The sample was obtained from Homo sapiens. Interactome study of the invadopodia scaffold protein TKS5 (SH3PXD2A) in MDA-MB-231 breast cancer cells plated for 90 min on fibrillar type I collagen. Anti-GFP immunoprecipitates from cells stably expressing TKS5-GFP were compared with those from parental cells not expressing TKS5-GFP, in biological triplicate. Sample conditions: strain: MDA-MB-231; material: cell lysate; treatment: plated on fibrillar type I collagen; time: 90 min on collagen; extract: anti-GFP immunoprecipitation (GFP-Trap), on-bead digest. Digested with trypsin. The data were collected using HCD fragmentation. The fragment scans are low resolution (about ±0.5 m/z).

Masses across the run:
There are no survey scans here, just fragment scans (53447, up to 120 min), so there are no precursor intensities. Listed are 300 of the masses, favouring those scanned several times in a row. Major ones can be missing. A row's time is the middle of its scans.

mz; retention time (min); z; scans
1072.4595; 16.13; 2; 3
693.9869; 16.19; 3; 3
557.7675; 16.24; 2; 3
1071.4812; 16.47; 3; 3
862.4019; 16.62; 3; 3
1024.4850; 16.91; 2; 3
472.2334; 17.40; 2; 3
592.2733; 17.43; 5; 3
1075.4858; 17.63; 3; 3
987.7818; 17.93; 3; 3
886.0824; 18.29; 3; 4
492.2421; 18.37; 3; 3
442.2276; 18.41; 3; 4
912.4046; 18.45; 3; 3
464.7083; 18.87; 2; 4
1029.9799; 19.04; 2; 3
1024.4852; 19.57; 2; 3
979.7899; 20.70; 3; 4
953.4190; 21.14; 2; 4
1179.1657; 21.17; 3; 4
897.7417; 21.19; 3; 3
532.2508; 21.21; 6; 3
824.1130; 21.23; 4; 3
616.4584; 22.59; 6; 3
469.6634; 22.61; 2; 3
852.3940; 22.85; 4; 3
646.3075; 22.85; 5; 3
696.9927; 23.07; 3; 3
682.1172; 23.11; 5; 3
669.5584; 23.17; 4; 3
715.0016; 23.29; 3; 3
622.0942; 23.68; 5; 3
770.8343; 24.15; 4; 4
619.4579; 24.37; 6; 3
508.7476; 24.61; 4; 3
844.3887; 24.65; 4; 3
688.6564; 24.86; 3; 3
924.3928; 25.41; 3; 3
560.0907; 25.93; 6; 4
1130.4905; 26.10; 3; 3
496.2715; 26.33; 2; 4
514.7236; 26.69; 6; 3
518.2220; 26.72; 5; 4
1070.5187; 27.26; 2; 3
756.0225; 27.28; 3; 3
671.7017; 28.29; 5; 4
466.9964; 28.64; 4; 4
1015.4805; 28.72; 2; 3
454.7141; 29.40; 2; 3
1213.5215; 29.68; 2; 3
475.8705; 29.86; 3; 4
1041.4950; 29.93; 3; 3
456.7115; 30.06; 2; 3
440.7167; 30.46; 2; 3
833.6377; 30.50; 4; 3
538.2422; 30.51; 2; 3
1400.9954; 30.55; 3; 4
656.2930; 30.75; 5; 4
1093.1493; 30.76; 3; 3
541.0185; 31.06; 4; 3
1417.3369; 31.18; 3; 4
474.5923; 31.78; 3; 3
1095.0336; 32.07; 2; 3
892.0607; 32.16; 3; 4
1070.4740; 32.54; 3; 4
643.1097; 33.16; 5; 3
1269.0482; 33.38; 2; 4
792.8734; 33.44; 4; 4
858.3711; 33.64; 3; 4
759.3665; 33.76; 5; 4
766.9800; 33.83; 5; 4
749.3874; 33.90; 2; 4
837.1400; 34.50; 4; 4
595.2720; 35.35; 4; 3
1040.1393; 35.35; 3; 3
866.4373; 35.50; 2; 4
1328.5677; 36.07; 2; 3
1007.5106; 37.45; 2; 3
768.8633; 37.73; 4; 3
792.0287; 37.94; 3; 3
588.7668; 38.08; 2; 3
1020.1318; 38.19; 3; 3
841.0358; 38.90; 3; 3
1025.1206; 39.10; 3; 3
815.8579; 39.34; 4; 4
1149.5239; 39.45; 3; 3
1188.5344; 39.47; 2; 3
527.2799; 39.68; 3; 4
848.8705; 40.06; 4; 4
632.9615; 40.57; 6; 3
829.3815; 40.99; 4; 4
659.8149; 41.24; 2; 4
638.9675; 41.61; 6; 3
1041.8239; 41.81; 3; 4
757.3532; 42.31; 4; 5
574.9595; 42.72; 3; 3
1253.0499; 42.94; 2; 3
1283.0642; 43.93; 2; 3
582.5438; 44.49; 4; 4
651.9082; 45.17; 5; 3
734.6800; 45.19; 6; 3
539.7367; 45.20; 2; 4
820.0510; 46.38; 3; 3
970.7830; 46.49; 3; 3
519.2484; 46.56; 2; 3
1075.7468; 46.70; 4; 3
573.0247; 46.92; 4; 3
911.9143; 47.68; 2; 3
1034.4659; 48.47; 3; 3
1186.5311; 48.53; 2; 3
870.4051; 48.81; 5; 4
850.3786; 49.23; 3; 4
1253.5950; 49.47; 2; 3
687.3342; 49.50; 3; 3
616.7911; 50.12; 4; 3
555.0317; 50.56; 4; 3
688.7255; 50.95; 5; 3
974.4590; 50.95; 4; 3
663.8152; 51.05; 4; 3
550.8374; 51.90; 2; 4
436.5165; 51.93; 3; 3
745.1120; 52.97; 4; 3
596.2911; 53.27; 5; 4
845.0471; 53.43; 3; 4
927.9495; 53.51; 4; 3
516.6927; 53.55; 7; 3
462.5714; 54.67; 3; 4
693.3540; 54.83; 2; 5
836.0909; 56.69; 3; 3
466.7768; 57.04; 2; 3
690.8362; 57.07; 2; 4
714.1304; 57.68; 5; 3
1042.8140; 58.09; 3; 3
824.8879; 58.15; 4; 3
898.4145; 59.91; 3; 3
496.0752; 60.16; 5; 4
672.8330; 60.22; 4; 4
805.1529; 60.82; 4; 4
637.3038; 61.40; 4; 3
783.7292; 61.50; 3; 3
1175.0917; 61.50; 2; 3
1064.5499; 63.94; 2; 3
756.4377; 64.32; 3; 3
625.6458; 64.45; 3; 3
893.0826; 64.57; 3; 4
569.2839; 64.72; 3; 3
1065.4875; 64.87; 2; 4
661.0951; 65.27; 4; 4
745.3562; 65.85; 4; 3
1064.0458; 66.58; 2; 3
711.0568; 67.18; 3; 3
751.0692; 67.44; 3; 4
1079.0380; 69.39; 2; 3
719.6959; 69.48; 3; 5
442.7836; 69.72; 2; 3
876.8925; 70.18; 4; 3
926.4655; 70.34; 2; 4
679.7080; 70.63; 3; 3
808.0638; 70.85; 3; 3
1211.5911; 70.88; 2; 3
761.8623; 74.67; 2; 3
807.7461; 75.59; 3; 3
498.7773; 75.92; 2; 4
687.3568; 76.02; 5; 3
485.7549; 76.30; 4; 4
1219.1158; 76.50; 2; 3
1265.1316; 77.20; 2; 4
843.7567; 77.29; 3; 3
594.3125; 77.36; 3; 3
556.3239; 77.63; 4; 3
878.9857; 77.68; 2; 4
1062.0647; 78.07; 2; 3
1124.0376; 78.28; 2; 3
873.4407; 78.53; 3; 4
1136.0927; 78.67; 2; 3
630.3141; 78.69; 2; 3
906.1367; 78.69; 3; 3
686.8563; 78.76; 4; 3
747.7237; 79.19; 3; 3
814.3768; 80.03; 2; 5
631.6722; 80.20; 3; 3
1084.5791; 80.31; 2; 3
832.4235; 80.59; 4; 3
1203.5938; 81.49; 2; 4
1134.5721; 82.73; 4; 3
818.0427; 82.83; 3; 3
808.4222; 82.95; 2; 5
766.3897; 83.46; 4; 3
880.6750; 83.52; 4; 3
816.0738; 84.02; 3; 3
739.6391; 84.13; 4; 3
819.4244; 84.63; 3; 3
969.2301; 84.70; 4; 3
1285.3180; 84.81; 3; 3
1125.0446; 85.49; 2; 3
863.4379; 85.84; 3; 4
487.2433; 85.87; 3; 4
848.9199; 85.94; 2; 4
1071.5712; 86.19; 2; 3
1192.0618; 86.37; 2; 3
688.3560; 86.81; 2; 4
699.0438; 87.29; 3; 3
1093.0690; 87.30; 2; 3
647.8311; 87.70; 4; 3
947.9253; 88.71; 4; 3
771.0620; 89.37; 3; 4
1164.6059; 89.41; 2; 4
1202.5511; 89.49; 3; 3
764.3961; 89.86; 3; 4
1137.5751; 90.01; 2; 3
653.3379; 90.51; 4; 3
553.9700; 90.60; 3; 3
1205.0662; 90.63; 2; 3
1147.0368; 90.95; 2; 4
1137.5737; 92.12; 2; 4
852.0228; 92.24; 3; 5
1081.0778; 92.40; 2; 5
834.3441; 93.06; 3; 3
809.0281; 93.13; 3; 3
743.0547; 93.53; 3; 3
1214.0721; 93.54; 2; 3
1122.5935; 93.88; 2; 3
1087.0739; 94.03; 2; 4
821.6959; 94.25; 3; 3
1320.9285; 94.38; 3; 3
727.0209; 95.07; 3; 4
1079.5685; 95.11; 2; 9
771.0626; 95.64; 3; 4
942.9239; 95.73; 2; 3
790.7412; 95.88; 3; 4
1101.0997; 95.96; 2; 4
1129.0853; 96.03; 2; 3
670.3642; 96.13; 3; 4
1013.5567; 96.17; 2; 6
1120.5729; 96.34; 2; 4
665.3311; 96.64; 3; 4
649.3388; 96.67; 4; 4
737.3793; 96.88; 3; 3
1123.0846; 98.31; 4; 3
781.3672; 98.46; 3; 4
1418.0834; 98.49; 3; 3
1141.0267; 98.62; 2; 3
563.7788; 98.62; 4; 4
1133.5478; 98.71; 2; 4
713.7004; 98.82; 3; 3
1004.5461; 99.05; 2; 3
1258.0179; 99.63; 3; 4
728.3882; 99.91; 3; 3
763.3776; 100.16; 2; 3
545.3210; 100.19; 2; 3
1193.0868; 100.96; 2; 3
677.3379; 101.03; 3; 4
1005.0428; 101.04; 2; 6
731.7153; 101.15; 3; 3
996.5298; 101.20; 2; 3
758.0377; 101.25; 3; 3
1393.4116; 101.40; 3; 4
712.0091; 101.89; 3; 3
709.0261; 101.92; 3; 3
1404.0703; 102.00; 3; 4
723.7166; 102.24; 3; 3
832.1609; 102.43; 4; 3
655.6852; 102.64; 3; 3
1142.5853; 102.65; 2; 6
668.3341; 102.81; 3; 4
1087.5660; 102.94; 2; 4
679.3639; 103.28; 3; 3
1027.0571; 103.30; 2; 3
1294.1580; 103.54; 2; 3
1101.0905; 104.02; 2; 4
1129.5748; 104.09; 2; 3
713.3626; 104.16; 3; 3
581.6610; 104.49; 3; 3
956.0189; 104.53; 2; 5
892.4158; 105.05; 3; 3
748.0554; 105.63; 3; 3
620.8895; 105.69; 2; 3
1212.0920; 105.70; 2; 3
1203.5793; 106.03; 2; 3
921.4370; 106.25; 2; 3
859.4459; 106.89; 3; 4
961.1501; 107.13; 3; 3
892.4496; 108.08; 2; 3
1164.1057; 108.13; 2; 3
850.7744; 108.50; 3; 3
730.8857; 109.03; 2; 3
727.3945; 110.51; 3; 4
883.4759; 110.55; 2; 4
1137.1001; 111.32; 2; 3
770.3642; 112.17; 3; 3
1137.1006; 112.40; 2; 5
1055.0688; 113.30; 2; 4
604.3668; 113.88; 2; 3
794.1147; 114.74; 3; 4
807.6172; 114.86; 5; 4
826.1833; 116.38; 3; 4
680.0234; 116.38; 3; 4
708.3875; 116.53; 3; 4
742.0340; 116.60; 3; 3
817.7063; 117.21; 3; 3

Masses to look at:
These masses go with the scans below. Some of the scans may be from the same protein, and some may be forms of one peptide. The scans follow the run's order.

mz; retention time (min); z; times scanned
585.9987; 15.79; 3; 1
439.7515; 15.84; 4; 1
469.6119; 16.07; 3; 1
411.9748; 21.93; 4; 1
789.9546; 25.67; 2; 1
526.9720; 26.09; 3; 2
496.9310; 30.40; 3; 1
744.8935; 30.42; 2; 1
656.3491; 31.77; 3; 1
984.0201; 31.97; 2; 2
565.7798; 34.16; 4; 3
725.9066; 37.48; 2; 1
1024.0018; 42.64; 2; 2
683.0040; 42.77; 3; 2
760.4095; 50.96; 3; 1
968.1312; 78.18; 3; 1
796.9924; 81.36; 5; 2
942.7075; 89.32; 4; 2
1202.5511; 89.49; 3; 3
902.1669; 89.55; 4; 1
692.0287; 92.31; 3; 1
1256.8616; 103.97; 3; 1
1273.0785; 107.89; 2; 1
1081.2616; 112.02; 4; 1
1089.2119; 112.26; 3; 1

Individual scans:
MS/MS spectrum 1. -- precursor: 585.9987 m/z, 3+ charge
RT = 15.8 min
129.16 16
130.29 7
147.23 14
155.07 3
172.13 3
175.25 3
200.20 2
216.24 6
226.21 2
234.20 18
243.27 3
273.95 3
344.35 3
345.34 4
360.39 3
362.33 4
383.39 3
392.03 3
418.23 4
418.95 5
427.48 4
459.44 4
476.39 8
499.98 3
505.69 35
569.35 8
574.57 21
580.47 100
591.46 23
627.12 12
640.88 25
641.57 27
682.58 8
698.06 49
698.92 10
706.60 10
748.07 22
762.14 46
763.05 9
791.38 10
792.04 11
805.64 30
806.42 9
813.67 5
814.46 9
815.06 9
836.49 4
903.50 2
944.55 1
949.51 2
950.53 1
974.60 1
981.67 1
Candidate peptides:
#1 IERRVQALNTVNQSK: 99%
Assignments: 129.16 y_1-H2O | 147.23 y_1 | 200.20 b_3++ | 216.24 y_2-H2O | 234.20 y_2 | 243.27 b_2 | 344.35 y_3-H2O | 345.34 y_3-NH3 | 362.33 y_3 | 392.03 b_6++ | 427.48 b_7++ | 476.39 y_4 | 505.69 y_13+++ | 580.47 precursor-H2O+++ | 591.46 b_10++ | 640.88 b_11++ | 698.06 b_12++ | 762.14 b_13++ | 805.64 b_14++ | 903.50 y_8 | 974.60 y_9

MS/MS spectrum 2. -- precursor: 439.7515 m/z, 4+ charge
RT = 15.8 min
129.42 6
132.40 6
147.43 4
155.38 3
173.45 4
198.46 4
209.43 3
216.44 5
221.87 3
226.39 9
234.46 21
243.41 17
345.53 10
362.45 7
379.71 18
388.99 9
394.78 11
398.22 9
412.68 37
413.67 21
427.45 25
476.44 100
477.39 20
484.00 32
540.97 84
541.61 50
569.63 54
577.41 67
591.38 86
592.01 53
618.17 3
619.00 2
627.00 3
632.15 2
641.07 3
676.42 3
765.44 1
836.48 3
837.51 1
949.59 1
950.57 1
Same neutral mass as scan 1, at another charge and at about the same time. The peaks in common include that scan's b_2, b_7++, b_10++, b_11++, y_1, y_2, y_3 and y_4.
Candidate peptides:
#1 IERRVQALNTVNQSK: 99%
Assignments: 129.42 y_1-H2O | 147.43 y_1 | 216.44 y_2-H2O | 234.46 y_2 | 243.41 b_2 | 345.53 y_3-NH3 | 362.45 y_3 | 388.99 b_10-H2O+++ | 394.78 b_10+++ | 427.45 b_7++ | 476.44 y_4 | 477.39 y_4 13C | 484.00 b_8++ | 540.97 b_9++ | 591.38 b_10++ | 632.15 b_11-H2O++ | 641.07 b_11++ | 676.42 y_6

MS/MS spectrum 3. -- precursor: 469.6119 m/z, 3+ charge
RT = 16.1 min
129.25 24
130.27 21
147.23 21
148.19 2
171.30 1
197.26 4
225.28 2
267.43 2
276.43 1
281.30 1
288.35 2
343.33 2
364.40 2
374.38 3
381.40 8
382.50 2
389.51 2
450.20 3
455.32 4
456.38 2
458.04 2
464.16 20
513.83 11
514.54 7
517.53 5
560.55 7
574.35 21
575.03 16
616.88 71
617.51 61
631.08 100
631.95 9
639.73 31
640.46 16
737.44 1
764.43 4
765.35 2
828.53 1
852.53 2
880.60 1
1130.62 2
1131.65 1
Candidate peptides:
#1 [Gln->pyro-Glu]-QLRPTGQLRGGLK: 99%
Assignments: 129.25 y_1-H2O | 147.23 y_1 | 197.26 a_2 | 225.28 b_2 | 374.38 y_4 | 381.40 b_3 | 382.50 b_3 13C | 513.83 y_10++ | 517.53 b_9++ | 574.35 b_11++ | 631.08 b_12++ | 639.73 y_12-H2O++ | 764.43 b_7 | 765.35 b_7 13C

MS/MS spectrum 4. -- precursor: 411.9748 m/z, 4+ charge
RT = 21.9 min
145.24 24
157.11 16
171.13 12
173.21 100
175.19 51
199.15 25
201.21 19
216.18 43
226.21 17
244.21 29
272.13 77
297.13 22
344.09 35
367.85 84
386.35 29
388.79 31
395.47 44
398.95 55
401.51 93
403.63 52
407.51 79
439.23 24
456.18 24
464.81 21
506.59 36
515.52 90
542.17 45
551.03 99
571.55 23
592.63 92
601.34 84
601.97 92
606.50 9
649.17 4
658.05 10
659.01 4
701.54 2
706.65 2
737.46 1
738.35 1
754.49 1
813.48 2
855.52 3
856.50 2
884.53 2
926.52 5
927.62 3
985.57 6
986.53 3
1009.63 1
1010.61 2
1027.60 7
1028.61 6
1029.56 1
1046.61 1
Candidate peptides:
#1 NESLTATDGLRGVRR: 99%
Assignments: 157.11 y_1-H2O | 175.19 y_1 | 216.18 a_2 | 226.21 b_2-H2O | 244.21 b_2 or y_4++ | 272.13 y_7+++ | 344.09 y_9+++ | 367.85 y_10+++ | 401.51 y_11+++ | 439.23 y_12+++ | 456.18 y_8-H2O++ or y_8-NH3++ | 464.81 y_8++ | 515.52 y_9++ | 551.03 y_10++ | 601.34 y_11++ | 658.05 y_12++ or b_13++ | 701.54 y_13++ | 813.48 y_7 | 985.57 b_10-NH3 | 986.53 b_10-NH3 13C

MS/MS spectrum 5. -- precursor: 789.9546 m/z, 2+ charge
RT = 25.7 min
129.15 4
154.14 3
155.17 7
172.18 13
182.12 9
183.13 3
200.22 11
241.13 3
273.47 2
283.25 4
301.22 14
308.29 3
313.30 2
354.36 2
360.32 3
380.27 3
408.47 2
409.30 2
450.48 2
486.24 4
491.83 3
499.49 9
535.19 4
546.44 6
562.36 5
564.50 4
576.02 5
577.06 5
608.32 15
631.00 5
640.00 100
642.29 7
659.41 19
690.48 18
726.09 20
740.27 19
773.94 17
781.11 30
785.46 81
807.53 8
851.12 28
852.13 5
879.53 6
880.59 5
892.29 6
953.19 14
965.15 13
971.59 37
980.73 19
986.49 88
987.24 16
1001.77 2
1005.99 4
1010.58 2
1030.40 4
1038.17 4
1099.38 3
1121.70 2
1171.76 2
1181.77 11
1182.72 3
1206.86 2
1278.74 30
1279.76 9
Candidate peptides:
#1 KATPPIPSKPPGGFGK: 99%
Assignments: 129.15 y_1-H2O | 172.18 a_2 | 182.12 b_2-H2O | 200.22 b_2 | 283.25 b_3-H2O | 301.22 b_3 | 380.27 b_4-H2O | 486.24 y_10++ | 562.36 y_6 | 608.32 b_6 | 640.00 y_13++ | 642.29 y_7-NH3 | 659.41 y_7 | 690.48 y_14++ | 726.09 y_15++ | 781.11 precursor-H2O++ | 971.59 y_10 | 1171.76 b_12 | 1181.77 y_12 | 1182.72 y_12 13C | 1278.74 y_13 | 1279.76 y_13 13C

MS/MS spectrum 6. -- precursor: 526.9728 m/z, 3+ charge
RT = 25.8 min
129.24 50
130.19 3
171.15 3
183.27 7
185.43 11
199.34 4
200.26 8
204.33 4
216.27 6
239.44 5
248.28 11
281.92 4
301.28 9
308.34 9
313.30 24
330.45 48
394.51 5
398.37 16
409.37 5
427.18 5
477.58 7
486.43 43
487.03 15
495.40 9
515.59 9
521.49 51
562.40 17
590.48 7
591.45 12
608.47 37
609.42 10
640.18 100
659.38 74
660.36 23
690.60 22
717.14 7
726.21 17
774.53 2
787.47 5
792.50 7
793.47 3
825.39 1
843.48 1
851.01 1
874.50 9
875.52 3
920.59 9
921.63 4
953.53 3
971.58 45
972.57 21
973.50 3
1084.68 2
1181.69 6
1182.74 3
The same neutral mass as scan 5, at another charge and at about the same time. Shared peaks include that scan's y_6, y_7, y_10, y_10++, y_12, y_13++, y_14++ and y_15++.
Candidate peptides:
#1 KATPPIPSKPPGGFGK: 99%
Assignments: 129.24 y_1-H2O | 183.27 b_2-NH3 | 200.26 b_2 | 204.33 y_2 | 248.28 b_5++ | 281.92 y_6++ | 301.28 b_3 | 330.45 y_7++ | 394.51 y_8++ | 398.37 b_4 | 486.43 y_10++ | 495.40 b_5 | 562.40 y_6 | 590.48 b_6-H2O | 591.45 y_12++ or b_6-NH3 | 608.47 b_6 | 609.42 b_6 13C | 640.18 y_13++ | 659.38 y_7 | 660.36 y_7 13C | 690.60 y_14++ | 726.21 y_15++ | 774.53 b_8-H2O | 787.47 y_8 | 792.50 b_8 | 793.47 b_8 13C | 874.50 y_9 | 875.52 y_9 13C | 920.59 b_9 | 921.63 b_9 13C | 953.53 y_10-H2O | 971.58 y_10 | 972.57 y_10 13C | 1084.68 y_11 | 1181.69 y_12 | 1182.74 y_12 13C

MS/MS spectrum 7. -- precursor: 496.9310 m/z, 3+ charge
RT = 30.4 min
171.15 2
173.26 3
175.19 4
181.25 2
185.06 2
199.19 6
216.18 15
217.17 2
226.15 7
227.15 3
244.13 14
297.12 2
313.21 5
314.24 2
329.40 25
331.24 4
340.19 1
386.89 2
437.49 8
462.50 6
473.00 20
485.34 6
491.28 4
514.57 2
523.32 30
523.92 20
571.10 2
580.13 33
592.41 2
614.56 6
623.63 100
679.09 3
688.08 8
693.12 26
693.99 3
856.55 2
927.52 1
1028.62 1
Compared with scan 4, this peptide measures about 156.10 Da lighter. Shared peaks include that scan's y_1. Shifted by that mass, divided by the ion's charge: that scan's y_9++ to 437.49 (y_8++ here), y_10++ to 473.00 (y_9++ here), y_11++ to 523.32 (y_10++ here), y_13++ to 623.63 (y_12++ here).
Candidate peptides:
#1 NESLTATDGLRGVR: 99%
Assignments: 175.19 y_1 | 216.18 a_2 | 226.15 b_2-H2O | 244.13 b_2 | 329.40 y_6++ | 437.49 y_8++ | 473.00 y_9++ | 491.28 precursor-H2O+++ | 523.32 y_10++ | 580.13 y_11++ or b_11++ | 614.56 y_12-H2O++ | 623.63 y_12++ | 679.09 y_13-H2O++ | 688.08 y_13++

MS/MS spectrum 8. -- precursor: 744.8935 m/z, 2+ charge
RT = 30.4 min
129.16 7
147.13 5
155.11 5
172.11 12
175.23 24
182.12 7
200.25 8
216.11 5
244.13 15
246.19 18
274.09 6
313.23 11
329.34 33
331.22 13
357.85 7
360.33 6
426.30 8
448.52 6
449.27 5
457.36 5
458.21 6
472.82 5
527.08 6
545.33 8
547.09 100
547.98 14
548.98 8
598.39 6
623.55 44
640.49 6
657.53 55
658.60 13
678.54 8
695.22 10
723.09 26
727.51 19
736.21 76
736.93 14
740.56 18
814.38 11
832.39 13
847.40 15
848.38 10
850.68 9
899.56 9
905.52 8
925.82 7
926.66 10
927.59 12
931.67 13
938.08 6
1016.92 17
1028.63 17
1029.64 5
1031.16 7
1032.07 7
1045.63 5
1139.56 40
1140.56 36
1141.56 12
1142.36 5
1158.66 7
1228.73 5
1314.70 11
The same neutral mass as scan 7, in a different charge state and at about the same time. Shared peaks include scan 7's b_2, y_1, y_9++ and y_12++.
Candidate peptides:
#1 NESLTATDGLRGVR: 99%
Assignments: 175.23 y_1 | 216.11 a_2 | 244.13 b_2 | 313.23 y_3-H2O or b_3-H2O | 331.22 b_3 or y_3 | 426.30 b_4-H2O | 472.82 y_9++ | 545.33 b_5 | 598.39 b_6-H2O | 623.55 y_12++ | 640.49 y_6-NH3 | 657.53 y_6 | 658.60 y_6 13C | 736.21 precursor-H2O++ | 814.38 b_8-H2O | 832.39 b_8 | 926.66 y_9-H2O | 927.59 y_9-NH3 | 1028.63 y_10-NH3 | 1029.64 y_10-NH3 13C | 1045.63 y_10 | 1228.73 y_12-NH3 | 1314.70 b_13

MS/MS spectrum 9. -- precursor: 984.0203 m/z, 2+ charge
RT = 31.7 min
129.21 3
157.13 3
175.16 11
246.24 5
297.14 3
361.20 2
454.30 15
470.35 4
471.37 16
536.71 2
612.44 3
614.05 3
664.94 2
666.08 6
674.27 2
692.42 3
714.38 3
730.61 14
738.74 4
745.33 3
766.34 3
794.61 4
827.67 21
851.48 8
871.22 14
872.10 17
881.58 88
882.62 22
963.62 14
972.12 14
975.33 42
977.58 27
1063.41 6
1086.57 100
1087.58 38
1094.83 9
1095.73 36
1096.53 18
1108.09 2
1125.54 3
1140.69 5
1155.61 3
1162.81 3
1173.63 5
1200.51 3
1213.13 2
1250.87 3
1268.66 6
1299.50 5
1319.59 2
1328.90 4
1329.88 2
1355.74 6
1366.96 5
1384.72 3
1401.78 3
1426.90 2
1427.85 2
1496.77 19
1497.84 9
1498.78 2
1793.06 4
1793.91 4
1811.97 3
Candidate peptides:
#1 LAERAASQGSDSPLLPAQR: 99%
Assignments: 175.16 y_1 | 454.30 y_4-NH3 | 470.35 b_4 | 471.37 y_4 | 612.44 b_6 | 692.42 b_14++ | 794.61 y_7 | 827.67 y_16++ or b_8 | 881.58 y_8 | 882.62 y_8 13C | 975.33 precursor-H2O++ | 1086.57 b_11 | 1087.58 b_11 13C | 1140.69 y_11 | 1155.61 b_12-H2O | 1173.63 b_12 | 1268.66 y_12 | 1426.90 y_14 | 1427.85 y_14 13C | 1496.77 b_15 | 1497.84 y_15 | 1498.78 y_15 13C | 1793.06 b_18 | 1793.91 b_18 13C

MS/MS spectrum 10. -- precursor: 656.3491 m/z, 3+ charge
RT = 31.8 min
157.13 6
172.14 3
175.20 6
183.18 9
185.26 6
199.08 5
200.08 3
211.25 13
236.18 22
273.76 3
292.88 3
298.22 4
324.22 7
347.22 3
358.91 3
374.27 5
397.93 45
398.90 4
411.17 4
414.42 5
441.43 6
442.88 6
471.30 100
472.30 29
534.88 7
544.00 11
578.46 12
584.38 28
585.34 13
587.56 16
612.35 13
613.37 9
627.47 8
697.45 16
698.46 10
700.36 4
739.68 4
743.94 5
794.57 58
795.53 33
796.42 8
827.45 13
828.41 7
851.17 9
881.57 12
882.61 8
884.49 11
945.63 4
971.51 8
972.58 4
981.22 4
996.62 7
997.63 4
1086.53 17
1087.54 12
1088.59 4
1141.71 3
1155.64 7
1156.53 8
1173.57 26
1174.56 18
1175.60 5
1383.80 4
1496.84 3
Same neutral mass as scan 9, at another charge and at about the same time. Shared peaks include that scan's b_6, b_11, b_12, b_15, y_1, y_4, y_7 and y_8.
Candidate peptides:
#1 LAERAASQGSDSPLLPAQR: 99%
Assignments: 175.20 y_1 | 185.26 b_2 | 292.88 y_5++ | 374.27 y_3 | 397.93 y_7++ | 414.42 b_8++ | 441.43 y_8++ | 442.88 b_9++ | 471.30 y_4 | 472.30 y_4 13C | 534.88 b_11-H2O++ | 544.00 b_11++ | 578.46 b_12-H2O++ | 584.38 y_5 | 585.34 y_5 13C | 587.56 b_12++ | 612.35 b_6 | 697.45 y_6 | 794.57 y_7 | 795.53 y_7 13C | 827.45 b_8 or y_16++ | 881.57 y_8 | 882.61 y_8 13C | 884.49 b_9 | 971.51 b_10 | 972.58 b_10 13C | 996.62 y_9 | 997.63 y_9 13C | 1086.53 b_11 | 1087.54 b_11 13C | 1155.64 b_12-H2O | 1156.53 b_12-NH3 | 1173.57 b_12 | 1174.56 b_12 13C | 1383.80 b_14 | 1496.84 b_15

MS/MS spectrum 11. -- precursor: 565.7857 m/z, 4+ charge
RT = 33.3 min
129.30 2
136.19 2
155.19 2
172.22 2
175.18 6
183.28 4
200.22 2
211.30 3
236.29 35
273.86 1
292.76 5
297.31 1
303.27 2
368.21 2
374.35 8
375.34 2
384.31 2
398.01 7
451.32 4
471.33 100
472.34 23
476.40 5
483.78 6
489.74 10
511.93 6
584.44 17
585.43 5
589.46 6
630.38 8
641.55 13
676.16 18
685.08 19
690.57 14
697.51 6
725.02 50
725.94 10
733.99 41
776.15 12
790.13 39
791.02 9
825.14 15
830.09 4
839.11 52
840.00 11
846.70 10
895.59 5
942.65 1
Relative to scan 9, this peptide measures about 293.09 Da heavier. The peaks in common include scan 9's y_1 and y_4. Moved by the same mass, divided by the ion's charge: that scan's b_14++ to 839.11 (b_16++ here).
Candidate peptides:
#1 GRLAERAAS[Phospho]QGSDSPLLPAQR: 65%
#2 GRLAERAASQGS[Phospho]DSPLLPAQR: 10%
#3 GRLAERAASQGSDS[Phospho]PLLPAQR: 10%
The doubt is over which residue is modified.
Assignments (first sequence): 175.18 y_1 | 236.29 y_4++ | 292.76 y_5++ | 303.27 y_2 | 374.35 y_3 | 375.34 y_3 13C | 398.01 y_7++ | 471.33 y_4 | 472.34 y_4 13C | 511.93 b_10-H3PO4++ | 584.44 y_5 | 585.43 y_5 13C | 589.46 b_11++ | 641.55 b_13-H3PO4++ | 685.08 b_14-H3PO4++ | 690.57 b_13++ | 697.51 y_6 | 725.02 b_14-H2O++ | 733.99 b_14++ | 790.13 b_16-H3PO4++ | 830.09 b_16-H2O++ | 839.11 b_16++ | 846.70 b_17-H3PO4++

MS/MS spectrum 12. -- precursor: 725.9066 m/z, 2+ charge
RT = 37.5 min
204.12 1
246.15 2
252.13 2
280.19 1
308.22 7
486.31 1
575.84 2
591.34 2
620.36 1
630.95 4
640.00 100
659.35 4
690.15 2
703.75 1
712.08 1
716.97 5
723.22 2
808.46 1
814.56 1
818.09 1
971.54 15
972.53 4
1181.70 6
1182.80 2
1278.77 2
Compared with scan 5, the neutral mass is about 128.10 Da lighter. Shared peaks include scan 5's y_7, y_10, y_12, y_13 and y_13++.
Candidate peptides:
#1 ATPPIPSKPPGGFGK: 90%
Assignments: 204.12 y_2 | 252.13 b_3-H2O | 591.34 y_12++ | 630.95 y_13-H2O++ | 640.00 y_13++ | 659.35 y_7 | 716.97 precursor-H2O++ | 971.54 y_10 | 972.53 y_10 13C | 1181.70 y_12 | 1182.80 y_12 13C | 1278.77 y_13

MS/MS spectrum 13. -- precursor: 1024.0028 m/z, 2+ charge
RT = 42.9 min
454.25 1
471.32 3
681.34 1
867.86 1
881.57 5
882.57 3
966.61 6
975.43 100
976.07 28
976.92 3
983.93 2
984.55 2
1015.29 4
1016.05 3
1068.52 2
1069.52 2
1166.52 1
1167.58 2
Against scan 9, the neutral mass is about 79.96 Da heavier. Shared peaks include that scan's y_4 and y_8. Moved by the same mass: scan 9's b_11 to 1166.52.
Candidate peptides:
#1 LAERAAS[Phospho]QGSDSPLLPAQR: 50%
#2 LAERAASQGS[Phospho]DSPLLPAQR: 30%
The doubt is over which residue is modified.
Assignments (first sequence): 471.32 y_4 | 681.34 b_7-H3PO4 | 881.57 y_8 | 882.57 y_8 13C | 975.43 precursor-H3PO4++ | 1015.29 precursor-H2O++ | 1068.52 b_11-H3PO4 | 1069.52 b_11-H3PO4 13C | 1166.52 b_11

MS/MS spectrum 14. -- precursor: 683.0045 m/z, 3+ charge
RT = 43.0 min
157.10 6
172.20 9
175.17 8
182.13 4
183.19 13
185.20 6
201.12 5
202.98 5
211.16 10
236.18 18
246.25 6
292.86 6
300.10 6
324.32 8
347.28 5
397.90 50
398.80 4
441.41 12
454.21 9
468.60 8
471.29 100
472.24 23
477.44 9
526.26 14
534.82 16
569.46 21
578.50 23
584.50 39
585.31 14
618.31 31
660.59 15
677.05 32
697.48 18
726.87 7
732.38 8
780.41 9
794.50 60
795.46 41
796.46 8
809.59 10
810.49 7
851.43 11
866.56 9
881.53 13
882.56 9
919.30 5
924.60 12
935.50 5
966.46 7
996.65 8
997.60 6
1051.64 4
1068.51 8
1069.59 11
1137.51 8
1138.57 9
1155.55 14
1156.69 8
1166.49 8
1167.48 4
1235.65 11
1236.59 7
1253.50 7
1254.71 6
Compared with scan 9, the neutral mass is about 79.97 Da heavier. The peaks in common include that scan's y_1, y_4, y_7 and y_8. Shifted by that mass, divided by the ion's charge: scan 9's b_11 to 1166.49, b_12 to 1253.50, b_14++ to 732.38.
Candidate peptides:
#1 LAERAAS[Phospho]QGSDSPLLPAQR: 70%
#2 LAERAASQGS[Phospho]DSPLLPAQR: 20%
The doubt is over which residue is modified.
Assignments (first sequence): 175.17 y_1 | 185.20 b_2 | 292.86 y_5++ | 397.90 y_7++ | 441.41 y_8++ | 454.21 y_4-NH3 or b_8++ | 471.29 y_4 | 472.24 y_4 13C | 477.44 b_10-H3PO4++ | 526.26 b_10++ | 534.82 b_11-H3PO4++ | 578.50 b_12-H3PO4++ | 584.50 y_5 | 585.31 y_5 13C | 618.31 b_12-H2O++ | 677.05 precursor-H2O+++ | 697.48 y_6 | 732.38 b_14++ | 794.50 y_7 | 866.56 b_9-H3PO4 | 881.53 y_8 | 882.56 y_8 13C | 996.65 y_9 | 997.60 y_9 13C | 1068.51 b_11-H3PO4 | 1155.55 b_12-H3PO4 | 1156.69 b_12-H3PO4 13C | 1166.49 b_11 | 1167.48 b_11 13C | 1253.50 b_12

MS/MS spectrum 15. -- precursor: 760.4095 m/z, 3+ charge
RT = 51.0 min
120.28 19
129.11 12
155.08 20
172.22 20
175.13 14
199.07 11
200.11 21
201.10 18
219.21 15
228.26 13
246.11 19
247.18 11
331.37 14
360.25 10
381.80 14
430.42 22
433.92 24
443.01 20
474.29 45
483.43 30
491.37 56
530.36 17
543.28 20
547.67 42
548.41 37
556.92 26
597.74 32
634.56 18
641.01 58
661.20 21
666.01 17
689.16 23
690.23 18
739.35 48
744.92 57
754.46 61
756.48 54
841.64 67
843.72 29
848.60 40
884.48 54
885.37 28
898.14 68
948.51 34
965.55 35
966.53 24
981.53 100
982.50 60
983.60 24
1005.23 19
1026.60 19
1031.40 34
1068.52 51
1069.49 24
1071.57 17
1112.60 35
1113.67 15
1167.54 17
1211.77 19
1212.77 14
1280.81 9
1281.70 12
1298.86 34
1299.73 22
Candidate peptides:
#1 QVAVRPQSVFVSPPPKDNNLS: 90%
Assignments: 200.11 a_2 | 219.21 y_2 | 228.26 b_2 | 433.92 b_8++ | 443.01 y_8++ | 483.43 b_9++ | 491.37 y_9++ | 556.92 b_10++ | 641.01 b_12-H2O++ | 661.20 y_18+++ | 754.46 precursor-H2O+++ | 884.48 y_8 | 885.37 y_8 13C | 948.51 b_9-NH3 | 965.55 b_9 | 966.53 b_9 13C | 981.53 y_9 | 982.50 y_9 13C | 1026.60 y_19++ | 1031.40 b_19++ | 1068.52 y_10 | 1069.49 y_10 13C | 1112.60 b_10 | 1113.67 b_10 13C | 1167.54 y_11 | 1211.77 b_11 | 1212.77 b_11 13C | 1281.70 b_12-NH3 | 1298.86 b_12 | 1299.73 b_12 13C

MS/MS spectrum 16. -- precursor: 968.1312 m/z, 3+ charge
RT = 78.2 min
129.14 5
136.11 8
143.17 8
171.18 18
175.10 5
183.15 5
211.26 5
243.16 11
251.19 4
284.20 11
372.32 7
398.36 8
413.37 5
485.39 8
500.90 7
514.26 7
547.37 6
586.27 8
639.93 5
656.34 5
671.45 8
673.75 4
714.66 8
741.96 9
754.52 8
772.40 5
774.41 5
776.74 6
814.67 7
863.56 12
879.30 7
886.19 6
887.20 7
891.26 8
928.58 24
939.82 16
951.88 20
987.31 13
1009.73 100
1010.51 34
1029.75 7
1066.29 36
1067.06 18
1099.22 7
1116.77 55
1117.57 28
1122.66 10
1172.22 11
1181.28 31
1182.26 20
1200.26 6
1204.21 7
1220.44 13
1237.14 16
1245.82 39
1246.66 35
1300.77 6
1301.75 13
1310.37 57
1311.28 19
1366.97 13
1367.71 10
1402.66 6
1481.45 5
Candidate peptides:
#1 VALEEETIYENEGFRPYAEDTLSAR: 99%
Assignments: 136.11 immonium Y | 143.17 a_2 | 171.18 b_2 | 175.10 y_1 | 284.20 b_3 | 413.37 b_4 | 514.26 a_5 | 547.37 y_5 | 639.93 y_11++ | 671.45 b_6 | 741.96 y_13++ | 772.40 b_7 | 774.41 y_7-NH3 | 863.56 y_15++ | 891.26 b_15++ | 939.82 b_16++ | 1009.73 y_17++ | 1066.29 y_18++ | 1116.77 y_19++ | 1122.66 y_10 | 1172.22 y_20-H2O++ | 1181.28 y_20++ | 1220.44 b_21-H2O++ or b_21-NH3++ | 1245.82 y_21++ | 1310.37 y_22++ | 1366.97 y_23++

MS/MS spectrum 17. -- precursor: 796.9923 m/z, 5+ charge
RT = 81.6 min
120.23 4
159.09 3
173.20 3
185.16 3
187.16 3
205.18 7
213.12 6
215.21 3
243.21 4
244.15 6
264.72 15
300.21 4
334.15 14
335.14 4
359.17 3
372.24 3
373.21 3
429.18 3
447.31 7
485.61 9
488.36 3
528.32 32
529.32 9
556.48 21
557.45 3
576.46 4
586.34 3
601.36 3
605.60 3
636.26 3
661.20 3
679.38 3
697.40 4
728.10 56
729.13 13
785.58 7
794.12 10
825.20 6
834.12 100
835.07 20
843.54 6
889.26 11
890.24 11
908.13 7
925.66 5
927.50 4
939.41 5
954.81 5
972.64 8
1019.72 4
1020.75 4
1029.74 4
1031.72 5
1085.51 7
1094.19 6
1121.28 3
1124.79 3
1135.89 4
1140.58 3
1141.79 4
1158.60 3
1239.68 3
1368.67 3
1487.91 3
Candidate peptides:
#1 FGELEGWAPSHYLVLDENEQPDPSGKELDTVPAKGR: 98%
Assignments: 159.09 immonium W | 187.16 b_2-H2O | 205.18 b_2 | 264.72 y_5++ | 334.15 b_3 | 429.18 b_4-H2O | 447.31 b_4 | 528.32 y_5 | 529.32 y_5 13C | 576.46 b_5 | 728.10 y_14++ or y_7 | 794.12 b_14++ | 834.12 y_16++ | 843.54 y_8 | 889.26 y_17-H2O++ | 908.13 b_16++ | 972.64 b_17++ | 1019.72 y_19++ | 1029.74 b_18++ | 1094.19 b_19++ | 1141.79 y_21++

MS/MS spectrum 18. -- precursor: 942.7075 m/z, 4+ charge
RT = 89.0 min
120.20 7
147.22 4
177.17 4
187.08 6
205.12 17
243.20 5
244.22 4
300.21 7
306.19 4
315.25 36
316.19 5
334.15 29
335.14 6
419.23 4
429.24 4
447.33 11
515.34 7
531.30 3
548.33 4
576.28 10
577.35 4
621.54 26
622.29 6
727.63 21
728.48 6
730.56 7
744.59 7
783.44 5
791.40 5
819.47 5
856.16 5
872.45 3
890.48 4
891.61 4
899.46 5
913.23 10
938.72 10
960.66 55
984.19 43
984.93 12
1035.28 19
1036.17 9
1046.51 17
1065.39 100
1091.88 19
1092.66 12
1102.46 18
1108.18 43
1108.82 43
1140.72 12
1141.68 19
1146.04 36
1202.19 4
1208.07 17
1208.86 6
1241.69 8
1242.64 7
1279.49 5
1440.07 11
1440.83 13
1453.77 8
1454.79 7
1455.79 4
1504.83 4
Against scan 17, this peptide measures about 213.12 Da lighter. The peaks in common include that scan's b_2, b_3, b_4 and b_5. Shifted by that mass, divided by the ion's charge: scan 17's y_5 to 315.25 (y_3 here), y_16++ to 727.63 (y_14++ here), y_19++ to 913.23 (y_17++ here), y_21++ to 1035.28 (y_19++ here).
Candidate peptides:
#1 FGELEGWAPSHYLVLDENEQPDPSGKELDTVPAK: 99%
Assignments: 147.22 y_1 | 177.17 a_2 | 187.08 b_2-H2O | 205.12 b_2 | 306.19 a_3 | 315.25 y_3 | 334.15 b_3 | 419.23 a_4 | 429.24 b_4-H2O | 447.33 b_4 | 515.34 y_5 | 548.33 a_5 | 576.28 b_5 | 577.35 b_5 13C | 621.54 y_12++ | 727.63 y_14++ | 744.59 b_13++ | 819.47 b_7 | 856.16 y_16++ | 890.48 b_8 | 913.23 y_17++ | 984.19 y_27+++ | 1035.28 y_19++ | 1046.51 a_10 | 1091.88 y_20++ | 1108.18 y_30+++ | 1146.04 y_31+++ or b_31-H2O+++ | 1208.07 b_33+++ or y_33+++ | 1241.69 y_12 | 1242.64 y_12 13C | 1440.07 y_26++ or b_26-H2O++ | 1453.77 y_14 | 1454.79 y_14 13C

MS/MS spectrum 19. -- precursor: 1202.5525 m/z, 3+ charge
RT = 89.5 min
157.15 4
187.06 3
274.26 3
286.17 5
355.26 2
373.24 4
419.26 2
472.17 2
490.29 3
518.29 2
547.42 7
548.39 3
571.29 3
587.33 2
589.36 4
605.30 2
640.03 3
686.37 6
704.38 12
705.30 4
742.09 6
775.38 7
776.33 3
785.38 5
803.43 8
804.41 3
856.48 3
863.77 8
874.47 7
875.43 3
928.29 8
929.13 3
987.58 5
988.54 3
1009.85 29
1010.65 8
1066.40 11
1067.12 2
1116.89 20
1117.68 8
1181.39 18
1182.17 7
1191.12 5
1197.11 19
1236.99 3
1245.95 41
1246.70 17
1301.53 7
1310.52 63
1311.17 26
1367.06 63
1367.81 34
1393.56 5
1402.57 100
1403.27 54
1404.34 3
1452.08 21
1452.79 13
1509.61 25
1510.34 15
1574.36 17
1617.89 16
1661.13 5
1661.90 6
Compared with scan 16, the neutral mass is about 703.26 Da heavier. Shared peaks include that scan's y_13++, y_15++, y_17++, y_18++, y_20++, y_21++, y_22++ and y_23++. Shifted by that mass: that scan's b_2 to 874.47 (b_9 here), b_3 to 987.58 (b_10 here).
Candidate peptides:
#1 VGESSEDVALEEETIYENEGFRPYAEDTLSAR: 99%
Assignments: 157.15 b_2 | 286.17 b_3 | 355.26 b_4-H2O | 373.24 b_4 | 547.42 y_5 | 548.39 y_5 13C | 589.36 b_6 | 640.03 y_11++ | 686.37 b_7-H2O | 704.38 b_7 | 705.30 b_7 13C | 742.09 y_13++ | 803.43 b_8 | 804.41 b_8 13C | 856.48 b_9-H2O | 863.77 y_15++ | 874.47 b_9 | 875.43 b_9 13C | 928.29 y_16++ | 987.58 b_10 | 988.54 b_10 13C | 1009.85 y_17++ | 1066.40 y_18++ | 1116.89 y_19++ or b_11 | 1181.39 y_20++ | 1245.95 y_21++ | 1310.52 y_22++ | 1367.06 y_23++ | 1402.57 y_24++ | 1452.08 y_25++ | 1509.61 y_26++ | 1661.13 y_29++

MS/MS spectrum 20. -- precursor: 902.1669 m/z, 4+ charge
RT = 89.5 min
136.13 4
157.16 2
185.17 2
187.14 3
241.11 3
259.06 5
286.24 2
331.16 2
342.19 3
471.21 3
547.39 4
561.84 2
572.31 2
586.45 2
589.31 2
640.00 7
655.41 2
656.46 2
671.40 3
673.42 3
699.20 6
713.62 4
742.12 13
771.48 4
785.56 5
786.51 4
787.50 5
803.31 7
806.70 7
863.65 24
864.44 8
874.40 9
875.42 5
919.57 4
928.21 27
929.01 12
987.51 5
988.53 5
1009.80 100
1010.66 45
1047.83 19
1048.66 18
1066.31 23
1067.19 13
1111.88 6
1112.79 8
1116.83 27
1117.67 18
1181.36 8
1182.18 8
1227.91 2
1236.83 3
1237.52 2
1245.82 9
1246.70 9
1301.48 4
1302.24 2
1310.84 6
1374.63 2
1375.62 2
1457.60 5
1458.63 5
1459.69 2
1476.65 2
The same neutral mass as scan 19, in a different charge state and at about the same time. Recurring here: scan 19's y_5, y_11++, y_13++, y_15++, y_16++, y_17++, y_18++ and y_20++.
Candidate peptides:
#1 VGESSEDVALEEETIYENEGFRPYAEDTLSAR: 99%
Assignments: 136.13 immonium Y | 286.24 b_3 | 547.39 y_5 | 589.31 b_6 | 640.00 y_11++ | 713.62 y_12++ | 742.12 y_13++ | 785.56 b_8-H2O | 803.31 b_8 | 806.70 y_14++ | 863.65 y_15++ | 874.40 b_9 | 875.42 b_9 13C | 928.21 y_16++ | 987.51 b_10 | 1009.80 y_17++ | 1066.31 y_18++ | 1116.83 y_19++ or b_11 | 1181.36 y_20++ | 1245.82 y_21++ or b_12 | 1374.63 b_13 | 1375.62 b_13 13C

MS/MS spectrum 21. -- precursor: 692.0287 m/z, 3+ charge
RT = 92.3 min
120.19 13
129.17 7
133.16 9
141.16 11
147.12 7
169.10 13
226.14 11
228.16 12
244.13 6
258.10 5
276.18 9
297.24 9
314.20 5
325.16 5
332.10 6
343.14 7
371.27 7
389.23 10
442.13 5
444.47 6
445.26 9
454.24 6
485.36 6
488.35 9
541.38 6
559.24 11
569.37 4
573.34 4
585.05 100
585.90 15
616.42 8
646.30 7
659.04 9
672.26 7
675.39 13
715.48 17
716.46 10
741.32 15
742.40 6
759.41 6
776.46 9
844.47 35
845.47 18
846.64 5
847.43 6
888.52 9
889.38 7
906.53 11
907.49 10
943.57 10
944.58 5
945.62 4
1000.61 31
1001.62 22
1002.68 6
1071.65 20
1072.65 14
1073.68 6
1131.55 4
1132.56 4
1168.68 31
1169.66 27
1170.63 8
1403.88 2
Candidate peptides:
#1 VQDSEISFPAGVEVQVLEK: 99%
Assignments: 120.19 immonium F | 129.17 y_1-H2O | 147.12 y_1 | 228.16 b_2 | 258.10 y_2-H2O | 276.18 y_2 | 325.16 b_3-H2O | 343.14 b_3 | 371.27 y_3-H2O | 389.23 y_3 | 488.35 y_4 | 559.24 b_5 | 585.05 y_11++ | 616.42 y_5 | 672.26 b_6 | 715.48 y_6 | 741.32 b_7-H2O | 759.41 b_7 | 844.47 y_7 | 845.47 y_7 13C | 888.52 b_8-H2O | 906.53 b_8 | 943.57 y_8 | 944.58 y_8 13C | 1000.61 y_9 | 1001.62 y_9 13C | 1071.65 y_10 | 1072.65 y_10 13C | 1131.55 b_11 | 1168.68 y_11 | 1169.66 y_11 13C

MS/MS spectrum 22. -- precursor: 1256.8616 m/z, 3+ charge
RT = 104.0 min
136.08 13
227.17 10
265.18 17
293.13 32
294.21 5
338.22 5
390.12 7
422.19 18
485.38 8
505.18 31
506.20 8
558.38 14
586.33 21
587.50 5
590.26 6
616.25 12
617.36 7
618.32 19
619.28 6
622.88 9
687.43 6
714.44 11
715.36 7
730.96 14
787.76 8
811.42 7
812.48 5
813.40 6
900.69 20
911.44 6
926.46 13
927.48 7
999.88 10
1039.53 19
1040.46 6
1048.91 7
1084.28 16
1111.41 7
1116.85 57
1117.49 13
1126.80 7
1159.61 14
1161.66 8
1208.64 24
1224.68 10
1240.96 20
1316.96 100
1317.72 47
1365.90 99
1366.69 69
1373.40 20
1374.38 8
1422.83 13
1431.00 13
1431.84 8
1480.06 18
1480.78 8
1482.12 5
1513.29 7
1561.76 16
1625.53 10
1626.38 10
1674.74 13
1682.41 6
Candidate peptides:
#1 YEEPEYDIPAFGFDS[Phospho]EPELSEEPVEDRASGER: 85%
Assignments: 136.08 immonium Y | 265.18 a_2 | 293.13 b_2 | 338.22 y_6++ | 422.19 b_3 | 558.38 y_10++ | 622.88 y_11++ | 687.43 y_12++ | 730.96 y_13++ | 811.42 b_6 | 900.69 y_16++ | 926.46 b_7 | 927.48 b_7 13C | 1039.53 b_8 | 1040.46 b_8 13C | 1116.85 y_29+++ | 1224.68 precursor-H3PO4+++ | 1316.96 y_23++ | 1365.90 y_24++ | 1373.40 y_25-H3PO4++ or y_12 | 1431.00 y_26-H3PO4++ | 1480.06 y_26++

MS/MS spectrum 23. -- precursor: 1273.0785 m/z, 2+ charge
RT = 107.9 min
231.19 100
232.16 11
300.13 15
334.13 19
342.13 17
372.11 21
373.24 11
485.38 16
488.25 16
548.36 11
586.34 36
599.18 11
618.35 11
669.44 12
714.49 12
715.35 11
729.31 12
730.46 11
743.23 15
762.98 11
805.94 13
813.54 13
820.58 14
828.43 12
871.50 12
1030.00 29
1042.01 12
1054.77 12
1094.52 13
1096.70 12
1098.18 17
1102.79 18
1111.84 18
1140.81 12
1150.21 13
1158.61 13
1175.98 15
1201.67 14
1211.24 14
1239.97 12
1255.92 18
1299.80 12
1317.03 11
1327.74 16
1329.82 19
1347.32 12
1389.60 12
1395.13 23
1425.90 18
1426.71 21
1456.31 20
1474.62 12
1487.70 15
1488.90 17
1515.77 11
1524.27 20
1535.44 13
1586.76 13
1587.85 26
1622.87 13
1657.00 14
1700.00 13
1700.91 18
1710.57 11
Candidate peptides:
#1 FGELEGWAPSHYLVLDENEQPD: 50%
Assignments: 231.19 y_2 | 334.13 b_3 | 342.13 y_3-NH3 | 488.25 y_4 | 548.36 a_5 | 828.43 y_14++ or y_7-H2O | 1487.70 b_13 | 1488.90 b_13 13C | 1586.76 b_14 | 1700.00 b_15

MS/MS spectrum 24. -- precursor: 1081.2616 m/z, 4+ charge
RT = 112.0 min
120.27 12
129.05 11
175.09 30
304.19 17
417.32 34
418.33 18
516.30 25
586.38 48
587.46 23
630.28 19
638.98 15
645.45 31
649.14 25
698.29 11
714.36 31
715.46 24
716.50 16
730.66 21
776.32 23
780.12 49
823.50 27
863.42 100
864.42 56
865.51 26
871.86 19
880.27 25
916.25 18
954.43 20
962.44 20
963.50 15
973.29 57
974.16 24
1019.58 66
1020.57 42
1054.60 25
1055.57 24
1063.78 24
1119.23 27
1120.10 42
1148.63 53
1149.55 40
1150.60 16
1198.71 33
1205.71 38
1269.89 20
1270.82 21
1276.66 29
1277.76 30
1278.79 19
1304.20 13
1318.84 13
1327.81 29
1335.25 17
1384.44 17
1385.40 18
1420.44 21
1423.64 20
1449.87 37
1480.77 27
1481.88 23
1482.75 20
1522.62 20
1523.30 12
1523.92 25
Candidate peptides:
#1 SQFIHNNLKDVYVSIADYEGDEETAGFQEGVSMEVLER as its M+3 isotope: 98%
Assignments: 120.27 immonium F | 175.09 y_1 | 304.19 y_2 | 417.32 y_3 | 516.30 y_4 | 638.98 y_11++ | 645.45 y_5 | 649.14 b_11++ | 730.66 b_12++ | 776.32 y_6 or y_14++ | 780.12 b_13++ | 823.50 b_14++ or b_7-H2O | 863.42 y_7 | 864.42 y_7 13C | 880.27 b_15++ | 954.43 b_8 | 962.44 y_8 | 963.50 y_8 13C | 973.29 b_17++ | 1019.58 y_9 | 1020.57 y_9 13C | 1054.60 b_18++ or a_9 | 1119.23 b_19++ | 1120.10 b_30+++ | 1148.63 y_10 | 1149.55 y_10 13C | 1198.71 y_32+++ | 1269.89 b_22++ | 1276.66 y_11 | 1420.44 b_25++ | 1423.64 y_12 | 1480.77 y_13 | 1481.88 y_13 13C | 1522.62 b_27++

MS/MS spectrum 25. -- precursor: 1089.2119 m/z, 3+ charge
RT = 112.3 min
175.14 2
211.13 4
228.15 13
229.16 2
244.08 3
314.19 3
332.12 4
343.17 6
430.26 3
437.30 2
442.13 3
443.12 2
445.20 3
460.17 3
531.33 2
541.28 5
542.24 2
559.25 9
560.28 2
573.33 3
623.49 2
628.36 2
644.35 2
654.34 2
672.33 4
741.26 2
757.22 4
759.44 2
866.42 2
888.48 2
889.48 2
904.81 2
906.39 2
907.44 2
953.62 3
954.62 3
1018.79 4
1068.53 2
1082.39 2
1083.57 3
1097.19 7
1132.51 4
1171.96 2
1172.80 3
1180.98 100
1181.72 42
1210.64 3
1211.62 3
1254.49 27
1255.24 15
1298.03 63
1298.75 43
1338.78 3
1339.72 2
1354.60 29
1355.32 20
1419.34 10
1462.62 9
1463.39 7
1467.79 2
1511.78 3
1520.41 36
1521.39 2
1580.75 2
Compared with scan 21, the neutral mass is about 1191.55 Da heavier. Shared peaks include scan 21's b_2, b_3, b_5, b_6, b_7 and b_8. Moved by the same mass, divided by the ion's charge: that scan's y_1 to 1338.78 (y_10 here), y_2 to 1467.79 (y_11 here), y_3 to 1580.75 (y_12 here), y_11++ to 1180.98 (y_20++ here).
Candidate peptides:
#1 VQDSEISFPAGVEVQVLEKQESGWWYVR: 99%
Assignments: 175.14 y_1 | 211.13 b_2-NH3 | 228.15 b_2 | 343.17 b_3 | 430.26 b_4 | 437.30 y_3 | 541.28 b_5-H2O | 559.25 b_5 | 560.28 b_5 13C | 644.35 a_6 | 654.34 b_6-H2O | 672.33 b_6 | 741.26 b_7-H2O | 759.44 b_7 | 866.42 y_6 | 906.39 b_8 | 953.62 y_7 | 1018.79 y_16++ | 1082.39 y_8 | 1180.98 y_20++ | 1210.64 y_9 | 1211.62 y_9 13C | 1254.49 y_21++ | 1298.03 y_22++ | 1338.78 y_10 | 1339.72 y_10 13C | 1354.60 y_23++ | 1462.62 y_25++ | 1467.79 y_11 | 1580.75 y_12

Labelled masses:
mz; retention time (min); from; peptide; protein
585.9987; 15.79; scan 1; IERRVQALNTVNQSK; SH3PXD2A
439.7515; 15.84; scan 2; IERRVQALNTVNQSK; SH3PXD2A
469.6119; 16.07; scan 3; [Gln->pyro-Glu]-QLRPTGQLRGGLK; SH3PXD2A
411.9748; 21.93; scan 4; NESLTATDGLRGVRR; SH3PXD2A
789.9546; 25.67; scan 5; KATPPIPSKPPGGFGK; SH3PXD2A
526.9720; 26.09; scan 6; KATPPIPSKPPGGFGK; SH3PXD2A
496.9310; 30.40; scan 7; NESLTATDGLRGVR; SH3PXD2A
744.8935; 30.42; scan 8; NESLTATDGLRGVR; SH3PXD2A
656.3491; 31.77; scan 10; LAERAASQGSDSPLLPAQR; SH3PXD2A
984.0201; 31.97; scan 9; LAERAASQGSDSPLLPAQR; SH3PXD2A
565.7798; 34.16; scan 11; GRLAERAAS[Phospho]QGSDSPLLPAQR (site uncertain); SH3PXD2A
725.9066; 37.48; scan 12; ATPPIPSKPPGGFGK; SH3PXD2A
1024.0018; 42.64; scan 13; LAERAAS[Phospho]QGSDSPLLPAQR (site uncertain); SH3PXD2A
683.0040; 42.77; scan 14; LAERAAS[Phospho]QGSDSPLLPAQR (site uncertain); SH3PXD2A
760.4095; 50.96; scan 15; QVAVRPQSVFVSPPPKDNNLS; SH3PXD2A
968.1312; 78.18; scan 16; VALEEETIYENEGFRPYAEDTLSAR; SH3PXD2A
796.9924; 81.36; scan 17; FGELEGWAPSHYLVLDENEQPDPSGKELDTVPAKGR; SH3PXD2A
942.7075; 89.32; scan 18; FGELEGWAPSHYLVLDENEQPDPSGKELDTVPAK; SH3PXD2A
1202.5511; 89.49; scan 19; VGESSEDVALEEETIYENEGFRPYAEDTLSAR; SH3PXD2A
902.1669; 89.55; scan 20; VGESSEDVALEEETIYENEGFRPYAEDTLSAR; SH3PXD2A
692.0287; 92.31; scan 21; VQDSEISFPAGVEVQVLEK; SH3PXD2A
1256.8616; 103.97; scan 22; YEEPEYDIPAFGFDS[Phospho]EPELSEEPVEDRASGER; SH3PXD2A
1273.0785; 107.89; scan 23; FGELEGWAPSHYLVLDENEQPD (uncertain); SH3PXD2A, if the peptide is right
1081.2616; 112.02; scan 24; SQFIHNNLKDVYVSIADYEGDEETAGFQEGVSMEVLER as its M+3 isotope; SH3PXD2A
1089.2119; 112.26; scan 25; VQDSEISFPAGVEVQVLEKQESGWWYVR; SH3PXD2A

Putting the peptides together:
- Scans 1, 2, 3, 4, 5, 6, 7, 8, 9, 10, 11, 12, 13, 14, 15, 16, 17, 18, 19, 20, 21, 22, 24 and 25: 17 peptides of SH3 and PX domain-containing protein 2A (SH3PXD2A, Q5TCZ1). These scans cover residues 553-584, 605-636, 781-793, 854-917, 929-959, 974-994, 1000-1014, 1030-1050 and 1066-1103 of its 1133 residues. Scan 23 may belong here too.